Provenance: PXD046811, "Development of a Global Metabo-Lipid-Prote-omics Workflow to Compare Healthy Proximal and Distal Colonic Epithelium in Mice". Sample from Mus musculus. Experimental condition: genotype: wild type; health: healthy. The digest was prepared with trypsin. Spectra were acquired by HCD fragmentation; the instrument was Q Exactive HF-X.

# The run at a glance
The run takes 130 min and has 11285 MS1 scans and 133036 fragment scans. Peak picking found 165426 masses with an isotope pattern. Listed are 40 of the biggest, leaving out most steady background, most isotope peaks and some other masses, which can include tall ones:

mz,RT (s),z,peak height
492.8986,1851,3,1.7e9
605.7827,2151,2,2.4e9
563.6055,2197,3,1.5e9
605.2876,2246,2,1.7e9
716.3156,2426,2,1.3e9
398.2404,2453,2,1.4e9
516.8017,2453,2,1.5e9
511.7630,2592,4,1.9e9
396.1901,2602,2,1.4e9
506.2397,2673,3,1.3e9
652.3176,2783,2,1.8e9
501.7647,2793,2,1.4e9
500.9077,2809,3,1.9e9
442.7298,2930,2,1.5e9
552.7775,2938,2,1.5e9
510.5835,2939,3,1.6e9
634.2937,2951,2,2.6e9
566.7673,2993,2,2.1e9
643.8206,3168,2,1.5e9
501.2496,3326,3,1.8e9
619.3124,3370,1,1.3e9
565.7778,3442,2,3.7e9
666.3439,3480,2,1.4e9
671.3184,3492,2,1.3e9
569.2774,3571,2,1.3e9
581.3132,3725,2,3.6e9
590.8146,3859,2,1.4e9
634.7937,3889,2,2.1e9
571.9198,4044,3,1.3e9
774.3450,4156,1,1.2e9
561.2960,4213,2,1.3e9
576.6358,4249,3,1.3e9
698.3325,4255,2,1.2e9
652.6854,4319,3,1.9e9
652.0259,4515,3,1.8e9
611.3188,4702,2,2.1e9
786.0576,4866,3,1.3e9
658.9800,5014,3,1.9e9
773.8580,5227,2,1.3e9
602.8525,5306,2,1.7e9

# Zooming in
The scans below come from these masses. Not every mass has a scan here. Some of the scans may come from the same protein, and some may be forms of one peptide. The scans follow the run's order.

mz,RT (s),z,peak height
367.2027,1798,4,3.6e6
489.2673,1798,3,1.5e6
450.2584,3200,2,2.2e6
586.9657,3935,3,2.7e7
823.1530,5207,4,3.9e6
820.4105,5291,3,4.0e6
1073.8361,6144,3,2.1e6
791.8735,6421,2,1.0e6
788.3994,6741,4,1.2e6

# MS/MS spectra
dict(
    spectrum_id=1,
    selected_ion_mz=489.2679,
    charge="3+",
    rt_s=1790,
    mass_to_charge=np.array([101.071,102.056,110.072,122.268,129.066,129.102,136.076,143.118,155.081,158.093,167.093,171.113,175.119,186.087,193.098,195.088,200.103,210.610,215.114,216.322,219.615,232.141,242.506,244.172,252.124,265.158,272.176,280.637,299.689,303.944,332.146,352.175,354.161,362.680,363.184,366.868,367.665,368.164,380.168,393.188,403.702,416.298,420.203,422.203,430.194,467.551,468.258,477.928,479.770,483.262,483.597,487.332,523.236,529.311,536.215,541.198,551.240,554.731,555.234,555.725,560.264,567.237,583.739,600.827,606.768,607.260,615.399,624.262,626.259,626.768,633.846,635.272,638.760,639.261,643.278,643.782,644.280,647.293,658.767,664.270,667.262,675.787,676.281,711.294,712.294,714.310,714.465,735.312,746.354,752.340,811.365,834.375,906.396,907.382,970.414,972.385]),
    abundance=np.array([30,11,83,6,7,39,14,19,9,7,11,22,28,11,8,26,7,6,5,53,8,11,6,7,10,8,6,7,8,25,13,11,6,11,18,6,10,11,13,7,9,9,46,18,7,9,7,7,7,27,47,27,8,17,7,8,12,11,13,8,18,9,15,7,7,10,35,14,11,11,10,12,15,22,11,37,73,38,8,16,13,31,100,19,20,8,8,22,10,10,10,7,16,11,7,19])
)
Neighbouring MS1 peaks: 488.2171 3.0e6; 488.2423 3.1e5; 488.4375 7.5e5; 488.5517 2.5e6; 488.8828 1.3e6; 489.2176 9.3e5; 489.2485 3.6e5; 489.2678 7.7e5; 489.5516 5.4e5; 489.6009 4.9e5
Candidate sequences:
1) QATHDQAVQALKR - confident, 99%
Protein: Beta-2-syntrophin (Sntb2, Q61235)
Identified fragments: imm H (110.072) | prec-NH3^3 (483.597) | b4-H2O (420.203) | y5 (615.399) | a1 (101.071) | y1 (175.119) | y4 (487.332) | prec-H2O^3 (483.262) | b7-NH3 (735.312) | b6-NH3 (664.270) | b6-H2O^2 (332.146) | y11^2 (633.846) | b7 (752.340) | b7-H2O^2 (367.665) | y3 (416.298) | y5-NH3^2 (299.689) | y6 (714.465) | b5-NH3 (536.215) | y1-NH3 (158.093) | y4^2 (244.172) | b2 (200.103) | b8-NH3 (834.375)
Probably co-isolated: IGQGHC(cam)VSGM(ox)GMGR, 3+, precursor 488.22. Ions: b2 (171.113) | y2 (232.141) | y3 (363.184) | y5 (567.237) | y6 (624.262) | y7 (711.294)

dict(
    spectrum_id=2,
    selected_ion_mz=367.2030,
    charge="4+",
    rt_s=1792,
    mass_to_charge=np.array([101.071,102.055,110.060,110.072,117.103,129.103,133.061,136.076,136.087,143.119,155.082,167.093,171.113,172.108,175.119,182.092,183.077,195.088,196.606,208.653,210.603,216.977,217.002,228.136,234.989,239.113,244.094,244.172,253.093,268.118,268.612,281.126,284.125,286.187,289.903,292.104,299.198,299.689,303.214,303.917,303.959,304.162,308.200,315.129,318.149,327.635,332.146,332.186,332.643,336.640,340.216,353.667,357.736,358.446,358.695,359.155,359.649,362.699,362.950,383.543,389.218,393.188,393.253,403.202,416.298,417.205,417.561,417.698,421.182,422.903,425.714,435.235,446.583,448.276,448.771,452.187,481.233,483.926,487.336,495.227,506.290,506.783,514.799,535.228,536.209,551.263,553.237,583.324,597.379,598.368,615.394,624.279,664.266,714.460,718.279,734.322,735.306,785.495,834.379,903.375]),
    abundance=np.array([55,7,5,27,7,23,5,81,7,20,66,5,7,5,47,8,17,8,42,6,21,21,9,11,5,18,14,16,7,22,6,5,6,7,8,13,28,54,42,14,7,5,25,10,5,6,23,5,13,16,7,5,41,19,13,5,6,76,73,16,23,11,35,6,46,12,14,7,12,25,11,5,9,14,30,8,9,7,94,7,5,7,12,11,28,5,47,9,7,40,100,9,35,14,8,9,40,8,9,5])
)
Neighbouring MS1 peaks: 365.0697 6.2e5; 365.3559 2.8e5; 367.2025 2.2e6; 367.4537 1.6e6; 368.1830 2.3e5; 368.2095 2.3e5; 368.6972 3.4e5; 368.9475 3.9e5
Same neutral mass as scan 1, at another charge and at about the same time. The peaks in common include scan 1's y1, y3, y4, y4^2, y5 and y6.
Candidate sequences:
1) QATHDQAVQALKR - confident, 99%
Protein: Beta-2-syntrophin (Sntb2, Q61235)
Identified fragments: y5 (615.394) | y4 (487.336) | prec-H2O^4 (362.699) | prec-NH3^4 (362.950) | a1 (101.071) | y5-NH3^2 (299.689) | y1 (175.119) | b5 (553.237) | y3 (416.298) | y2 (303.214) | y6^2 (357.736) | b7-NH3 (735.306) | y5-NH3 (598.368) | y7^2 (393.253) | b6-NH3 (664.266) | y8-NH3^2 (448.771) | b5-NH3 (536.209) | imm H (110.072) | y11^3 (422.903) | y5^2 (308.200) | b6-H2O^2 (332.146) | y10^3 (389.218) | b5-H2O^2 (268.118) | b4-H2O^2 (210.603) | AV-CO internal (143.119) | TH internal (239.113) | b2-NH3 (183.077) | y4^2 (244.172) | y6 (714.460) | DQ internal (244.094) | y9^2 (514.799) | b4-NH3 (421.182) | b5-H2O (535.228) | VQ internal (228.136) | DQA internal (315.129) | b9-H2O^2 (481.233) | y10^2 (583.324) | y12^3 (446.583) | b8-NH3 (834.379) | b7-H2O (734.322) | b2-H2O (182.092) | y7 (785.495) | HDQA internal (452.187) | HD internal (253.093) | AV internal (171.113) | y2-NH3 (286.187) | b5-NH3^2 (268.612) | y3^2 (208.653) | b3-NH3 (284.125) | a2 (172.108)

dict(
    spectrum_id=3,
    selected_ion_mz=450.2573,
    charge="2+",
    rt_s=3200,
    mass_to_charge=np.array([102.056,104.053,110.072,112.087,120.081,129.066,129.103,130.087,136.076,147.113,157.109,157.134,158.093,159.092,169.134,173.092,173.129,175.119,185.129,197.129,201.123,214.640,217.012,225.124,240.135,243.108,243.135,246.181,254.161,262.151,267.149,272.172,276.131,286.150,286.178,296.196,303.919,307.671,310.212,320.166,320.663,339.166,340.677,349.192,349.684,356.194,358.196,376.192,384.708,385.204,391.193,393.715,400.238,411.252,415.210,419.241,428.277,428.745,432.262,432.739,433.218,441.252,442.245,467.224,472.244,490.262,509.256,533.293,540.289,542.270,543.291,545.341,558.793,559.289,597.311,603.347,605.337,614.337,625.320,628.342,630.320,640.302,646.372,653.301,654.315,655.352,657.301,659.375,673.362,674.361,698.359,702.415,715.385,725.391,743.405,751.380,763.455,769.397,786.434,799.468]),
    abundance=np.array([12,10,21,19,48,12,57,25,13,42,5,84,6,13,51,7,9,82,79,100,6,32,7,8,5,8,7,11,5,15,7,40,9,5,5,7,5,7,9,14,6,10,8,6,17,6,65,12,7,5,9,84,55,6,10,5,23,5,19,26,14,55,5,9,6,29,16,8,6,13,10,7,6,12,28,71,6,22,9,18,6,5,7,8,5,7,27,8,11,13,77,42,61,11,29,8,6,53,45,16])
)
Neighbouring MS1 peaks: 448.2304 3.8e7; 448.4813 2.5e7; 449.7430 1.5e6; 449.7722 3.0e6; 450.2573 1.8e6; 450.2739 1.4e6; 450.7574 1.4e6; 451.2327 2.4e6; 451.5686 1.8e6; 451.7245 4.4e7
Candidate sequences: no confident match
Some peaks fit a peptide that may have been co-isolated: VPVLVESR, 2+, precursor 449.77. Ions: y1 (175.119) | b2 (197.129) | y2 (262.151) | b3 (296.196) | y3 (391.193) | y4 (490.262) | y5 (603.347) | y6 (702.415) | y7 (799.468)

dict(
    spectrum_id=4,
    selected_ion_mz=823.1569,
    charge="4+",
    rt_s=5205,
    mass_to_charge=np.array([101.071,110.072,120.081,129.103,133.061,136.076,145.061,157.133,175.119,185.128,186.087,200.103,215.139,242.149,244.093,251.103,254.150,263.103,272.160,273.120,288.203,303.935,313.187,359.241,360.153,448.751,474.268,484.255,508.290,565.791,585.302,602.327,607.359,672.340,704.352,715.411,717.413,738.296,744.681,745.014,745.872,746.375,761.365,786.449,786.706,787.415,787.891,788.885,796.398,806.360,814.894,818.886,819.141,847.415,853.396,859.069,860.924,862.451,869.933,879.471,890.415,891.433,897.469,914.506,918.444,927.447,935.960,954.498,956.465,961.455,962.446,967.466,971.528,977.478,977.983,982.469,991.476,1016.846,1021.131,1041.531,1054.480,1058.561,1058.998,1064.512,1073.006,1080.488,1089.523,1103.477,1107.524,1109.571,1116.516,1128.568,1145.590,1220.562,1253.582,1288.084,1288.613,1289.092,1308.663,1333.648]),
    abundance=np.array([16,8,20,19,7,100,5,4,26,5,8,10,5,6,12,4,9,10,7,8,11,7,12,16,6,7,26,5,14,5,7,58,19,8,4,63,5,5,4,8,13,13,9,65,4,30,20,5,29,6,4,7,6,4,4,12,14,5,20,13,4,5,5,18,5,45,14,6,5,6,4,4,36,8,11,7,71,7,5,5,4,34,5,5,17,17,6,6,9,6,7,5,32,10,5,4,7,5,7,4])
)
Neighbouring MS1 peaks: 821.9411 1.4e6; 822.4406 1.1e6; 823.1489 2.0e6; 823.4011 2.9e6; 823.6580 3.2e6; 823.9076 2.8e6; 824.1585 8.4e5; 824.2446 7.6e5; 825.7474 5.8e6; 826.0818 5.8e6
Candidate sequences:
1) ASLVHVGSQPHTEFTFDQYSSGQAIQDAIR - confident, 99%
Protein: von Willebrand factor A domain-containing protein 1 (Vwa1, Q8R2Z5)
Identified fragments: imm Y (136.076) | b18^2 (991.476) | y7 (786.449) | y6 (715.411) | y5 (602.327) | b17^2 (927.447) | y9 (971.528) | y10 (1058.561) | y11 (1145.590) | b15^2 (796.398) | y1 (175.119) | y4 (474.268) | imm F (120.081) | b15-NH3^2 (787.891) | b16^2 (869.933) | b6 (607.359) | y8 (914.506) | b19^2 (1073.006) | imm Q (101.071) | y3 (359.241) | b16-H2O^2 (860.924) | b5 (508.290) | b14^2 iso1 (746.375) | b14^2 (745.872) | b9 (879.471) | QAI internal (313.187) | b24^3 (859.069) | DQ internal (244.093) | y2 (288.203) | QA internal (200.103) | FD internal (263.103) | b3-H2O (254.150) | b20-H2O^2 (1107.524) | GSQ internal (273.120) | imm H (110.072) | b13^2 (672.340) | b20^3 iso1 (745.014) | GQ internal (186.087) | b20^2 (1116.516) | y8-H2O^2 (448.751) | b18-H2O^2 (982.469) | y5-NH3 (585.302) | b3 (272.160) | y12 (1308.663) | y9-NH3 (954.498) | IQ internal (242.149) | SSGQ internal (360.153) | y10-NH3 (1041.531) | GS internal (145.061) | b9-NH3 (862.451) | y16-H2O^2 (891.433) | b17-H2O^2 (918.444) | AI internal (185.128) | y11-NH3 (1128.568) | b20^3 (744.681) | AI-CO internal (157.133) | YS internal (251.103)

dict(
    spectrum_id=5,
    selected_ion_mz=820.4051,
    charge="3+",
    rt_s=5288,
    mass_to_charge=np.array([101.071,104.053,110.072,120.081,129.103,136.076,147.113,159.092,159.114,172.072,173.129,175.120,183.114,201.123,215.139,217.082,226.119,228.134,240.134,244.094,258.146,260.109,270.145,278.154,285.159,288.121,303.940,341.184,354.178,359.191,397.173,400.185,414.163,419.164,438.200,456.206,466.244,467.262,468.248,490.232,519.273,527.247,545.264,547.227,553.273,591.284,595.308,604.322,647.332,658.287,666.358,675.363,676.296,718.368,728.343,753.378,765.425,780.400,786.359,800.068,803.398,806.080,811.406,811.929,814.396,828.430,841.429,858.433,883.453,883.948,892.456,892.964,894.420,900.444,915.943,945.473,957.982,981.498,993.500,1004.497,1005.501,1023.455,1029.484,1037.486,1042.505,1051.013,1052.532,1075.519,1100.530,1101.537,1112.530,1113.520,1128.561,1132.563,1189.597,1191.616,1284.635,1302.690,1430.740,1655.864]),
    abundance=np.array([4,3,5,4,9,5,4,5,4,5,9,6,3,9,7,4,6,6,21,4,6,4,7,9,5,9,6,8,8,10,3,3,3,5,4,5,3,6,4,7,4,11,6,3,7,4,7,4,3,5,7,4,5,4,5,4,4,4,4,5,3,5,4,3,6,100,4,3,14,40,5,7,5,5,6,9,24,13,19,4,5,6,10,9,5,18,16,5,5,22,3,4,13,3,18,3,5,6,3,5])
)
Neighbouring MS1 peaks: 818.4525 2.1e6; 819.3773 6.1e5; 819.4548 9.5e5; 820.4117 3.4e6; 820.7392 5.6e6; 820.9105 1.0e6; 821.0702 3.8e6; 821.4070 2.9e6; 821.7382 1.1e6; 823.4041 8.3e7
Candidate sequences:
1) GSITDAMQPQQLHASEVLSSGFR - confident, 99%
Protein: von Willebrand factor A domain-containing protein 1 (Vwa1, Q8R2Z5)
Identified fragments: y15^2 (828.430) | y16-NH3^2 (883.948) | y17^2 (957.982) | y20^2 (1101.537) | b3-H2O (240.134) | y18^2 (993.500) | y19^2 (1051.013) | y11 (1189.597) | y10 (1052.532) | y16-H2O^2 (883.453) | y9 (981.498) | b6-H2O (527.247) | b10 (1029.484) | b4 (359.191) | SI-CO internal (173.129) | TDA internal (288.121) | SI internal (201.123) | b18-NH3^2 (945.473) | b4-H2O (341.184) | QPQ internal (354.178) | IT internal (215.139) | y6 (666.358) | y5 (553.273) | y16^2 iso1 (892.964) | y11^2 (595.308) | b3 (258.146) | y1 (175.120) | b6 (545.264) | prec-H2O^3 (814.396) | QP internal (226.119) | PQQL internal (467.262) | y12 (1302.690) | b7 (676.296) | y16^2 (892.456) | imm H (110.072) | y15 (1655.864) | b5-H2O (456.206) | y19-NH3^2 (1042.505) | b7-H2O (658.287) | imm Q (101.071) | MQ internal (260.109) | imm F (120.081) | TD internal (217.082) | y7 (765.425) | PQQLH internal (604.322) | PQQLHA internal (675.363) | b8-H2O (786.359) | SI-H2O internal (183.114) | imm M (104.053) | y4 (466.244) | y13 (1430.740)

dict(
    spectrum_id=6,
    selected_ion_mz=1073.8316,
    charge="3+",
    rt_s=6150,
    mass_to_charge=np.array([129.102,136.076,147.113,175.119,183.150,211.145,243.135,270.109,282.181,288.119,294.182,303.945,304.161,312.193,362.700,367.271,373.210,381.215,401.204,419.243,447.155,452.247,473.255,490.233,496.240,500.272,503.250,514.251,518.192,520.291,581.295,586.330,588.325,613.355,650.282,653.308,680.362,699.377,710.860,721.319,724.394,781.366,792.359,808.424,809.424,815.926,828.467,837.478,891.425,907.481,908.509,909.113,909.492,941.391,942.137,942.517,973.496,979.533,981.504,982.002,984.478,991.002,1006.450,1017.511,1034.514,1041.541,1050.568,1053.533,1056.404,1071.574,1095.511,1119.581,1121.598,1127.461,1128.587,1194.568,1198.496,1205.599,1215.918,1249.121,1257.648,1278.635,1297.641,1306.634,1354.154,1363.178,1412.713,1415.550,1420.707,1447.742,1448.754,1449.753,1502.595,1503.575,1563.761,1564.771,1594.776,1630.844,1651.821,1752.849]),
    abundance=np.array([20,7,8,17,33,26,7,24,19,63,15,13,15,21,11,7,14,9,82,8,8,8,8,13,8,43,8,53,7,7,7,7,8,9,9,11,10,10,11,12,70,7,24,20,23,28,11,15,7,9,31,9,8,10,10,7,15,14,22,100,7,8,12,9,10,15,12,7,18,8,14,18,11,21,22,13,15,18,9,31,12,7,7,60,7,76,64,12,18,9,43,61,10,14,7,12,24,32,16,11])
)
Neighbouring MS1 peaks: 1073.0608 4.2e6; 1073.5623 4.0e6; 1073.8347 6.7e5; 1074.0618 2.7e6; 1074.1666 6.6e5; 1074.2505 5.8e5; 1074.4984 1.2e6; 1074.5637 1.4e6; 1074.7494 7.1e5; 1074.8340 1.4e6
Candidate sequences:
1) MNKVIEINPYLLGTMSGC(cam)AADC(cam)QYWER - fairly confident, 90%
Protein: Proteasome subunit beta type-8 (Psmb8, P28063)
Identified fragments: y8 (1127.461) | y7 (1056.404) | y1 (175.119) | y2 (304.161) | y9 (1198.496) | y3 (490.233) | y11 (1415.550) | b7 (828.467) | y4 (653.308) | y12 (1502.595) | y6 (941.391) | b4 (473.255) | b5 (586.330) | imm Y (136.076) | b8 (942.517) | y5 (781.366) | b9^2 (520.291)
Probably co-isolated: LAPITSDPTEAAAVGAVEASFK, 2+, precursor 1073.06. Ions: y1 (147.113) | b3 (282.181) | y2 (294.182) | y3 (381.215) | y5 (581.295) | y6 (680.362) | y8 (808.424) | y15 (1447.742)

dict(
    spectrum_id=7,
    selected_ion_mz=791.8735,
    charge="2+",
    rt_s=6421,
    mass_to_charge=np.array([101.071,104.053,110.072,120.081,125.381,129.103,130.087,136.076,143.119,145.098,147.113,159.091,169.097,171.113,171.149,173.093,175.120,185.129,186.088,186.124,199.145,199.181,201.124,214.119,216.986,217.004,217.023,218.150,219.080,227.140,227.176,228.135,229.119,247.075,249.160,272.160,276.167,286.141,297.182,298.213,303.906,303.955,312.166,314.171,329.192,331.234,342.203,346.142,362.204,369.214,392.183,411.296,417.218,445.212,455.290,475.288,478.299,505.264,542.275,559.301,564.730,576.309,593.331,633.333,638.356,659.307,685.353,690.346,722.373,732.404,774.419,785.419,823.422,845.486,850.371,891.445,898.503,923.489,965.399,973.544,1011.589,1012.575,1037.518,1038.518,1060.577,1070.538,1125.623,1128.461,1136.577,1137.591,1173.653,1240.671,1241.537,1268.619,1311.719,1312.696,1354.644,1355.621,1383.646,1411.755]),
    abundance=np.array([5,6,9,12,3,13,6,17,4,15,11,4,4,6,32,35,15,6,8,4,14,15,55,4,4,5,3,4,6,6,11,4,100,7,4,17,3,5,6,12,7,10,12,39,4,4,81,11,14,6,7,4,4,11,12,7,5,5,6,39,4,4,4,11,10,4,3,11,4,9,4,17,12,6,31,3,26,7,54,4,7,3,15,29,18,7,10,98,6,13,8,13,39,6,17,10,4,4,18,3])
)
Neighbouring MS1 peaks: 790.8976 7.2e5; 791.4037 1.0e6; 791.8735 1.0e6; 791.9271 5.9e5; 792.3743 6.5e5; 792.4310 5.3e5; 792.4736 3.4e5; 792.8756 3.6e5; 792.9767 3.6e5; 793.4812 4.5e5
Candidate sequences:
1) DLLLYDC(cam)MPWTR - confident, 99%
Protein: Beta-2-syntrophin (Sntb2, Q61235)
Identified fragments: b2 (229.119) | y8 (1128.461) | b3 (342.203) | a2 (201.124) | y7 (965.399) | y9 (1241.537) | y4 (559.301) | y6 (850.371) | imm Y (136.076) | y1 (175.120) | LL-CO internal (199.181) | b4 (455.290) | y5 (690.346) | LL internal (227.176) | LYD internal (392.183) | y4-NH3 (542.275) | imm M (104.053) | LLYD internal (505.264) | y10 (1354.644) | imm W (159.091) | y8^2 (564.730) | y2 (276.167)
Probably co-isolated: VVDMVDVTEDFLAK, 2+, precursor 790.90. Ions: y1 (147.113) | b2 (199.145) | y2 (218.150) | b3 (314.171) | y3 (331.234) | b4 (445.212) | y5 (593.331) | b6 (659.307) | y6 (722.373) | y7 (823.422) | y9 (1037.518)

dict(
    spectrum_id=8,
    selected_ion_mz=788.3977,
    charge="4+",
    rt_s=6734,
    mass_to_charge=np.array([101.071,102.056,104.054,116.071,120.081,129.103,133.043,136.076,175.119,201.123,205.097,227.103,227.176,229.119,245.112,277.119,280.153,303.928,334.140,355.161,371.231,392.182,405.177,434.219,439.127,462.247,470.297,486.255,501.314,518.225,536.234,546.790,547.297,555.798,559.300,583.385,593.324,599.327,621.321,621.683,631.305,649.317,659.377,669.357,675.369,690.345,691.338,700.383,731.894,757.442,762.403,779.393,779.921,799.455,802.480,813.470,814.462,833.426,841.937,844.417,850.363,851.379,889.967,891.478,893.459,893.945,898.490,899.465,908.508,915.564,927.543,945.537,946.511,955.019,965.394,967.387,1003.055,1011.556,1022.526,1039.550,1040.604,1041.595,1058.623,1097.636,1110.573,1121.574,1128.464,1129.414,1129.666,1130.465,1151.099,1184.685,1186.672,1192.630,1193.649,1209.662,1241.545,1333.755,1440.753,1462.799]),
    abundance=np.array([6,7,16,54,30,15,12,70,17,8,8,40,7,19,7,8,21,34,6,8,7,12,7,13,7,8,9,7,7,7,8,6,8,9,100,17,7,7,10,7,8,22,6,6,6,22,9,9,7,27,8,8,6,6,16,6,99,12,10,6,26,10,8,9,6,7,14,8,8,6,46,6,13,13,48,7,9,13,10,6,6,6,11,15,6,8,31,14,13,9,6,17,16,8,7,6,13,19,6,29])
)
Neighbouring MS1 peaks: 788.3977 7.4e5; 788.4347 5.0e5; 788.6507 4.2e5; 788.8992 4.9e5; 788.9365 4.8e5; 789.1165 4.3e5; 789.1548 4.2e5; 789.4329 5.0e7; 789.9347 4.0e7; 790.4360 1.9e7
Candidate sequences:
1) QQWRPVLMAVTEKDLLLYDC(cam)MPWTR isolated at M+1 - confident, 99%
Protein: Beta-2-syntrophin (Sntb2, Q61235)
Identified fragments: y4 (559.300) | imm Y (136.076) | y7 (965.394) | y8 (1128.464) | y6 (850.363) | y5 (690.345) | y4^2 (280.153) | y1 (175.119) | imm M (104.054) | b15^2 (898.490) | b16-NH3^2 (946.511) | y9 (1241.545) | b16^2 (955.019) | b17^2 (1011.556) | LYD internal (392.182) | b14-NH3^2 (833.426) | imm C(cam) (133.043) | b14^2 (841.937) | b8-NH3 (1022.526) | b7-NH3 (891.478) | b9^2 (555.798) | b17-NH3^2 (1003.055) | KDLL internal (470.297) | b15-NH3^2 (889.967) | b10-NH3 (1192.630) | b7 (908.508) | b9-H2O^2 iso1 (547.297) | y3 (462.247) | imm E (102.056) | YDC(cam) internal (439.127) | EKDL internal (486.255) | b15^3 (599.327) | b8 (1039.550) | b9 (1110.573) | a1 (101.071) | b9-H2O^2 (546.790) | b10 (1209.662)

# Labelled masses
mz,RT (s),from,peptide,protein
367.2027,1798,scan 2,QATHDQAVQALKR,Sntb2
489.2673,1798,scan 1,QATHDQAVQALKR,Sntb2
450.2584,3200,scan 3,unknown,-
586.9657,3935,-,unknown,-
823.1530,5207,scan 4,ASLVHVGSQPHTEFTFDQYSSGQAIQDAIR,Vwa1
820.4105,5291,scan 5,GSITDAMQPQQLHASEVLSSGFR,Vwa1
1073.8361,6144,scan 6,MNKVIEINPYLLGTMSGC(cam)AADC(cam)QYWER,Psmb8
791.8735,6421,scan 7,DLLLYDC(cam)MPWTR,Sntb2
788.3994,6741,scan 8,QQWRPVLMAVTEKDLLLYDC(cam)MPWTR isolated at M+1,Sntb2

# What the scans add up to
- Scans 1, 2, 7 and 8: 3 peptides of Beta-2-syntrophin (Sntb2, Q61235). These scans cover residues 153-165 and 323-347 of its 520 residues.
- Scans 4 and 5: 2 peptides of von Willebrand factor A domain-containing protein 1 (Vwa1, Q8R2Z5). These scans cover residues 73-102 and 207-229 of its 415 residues.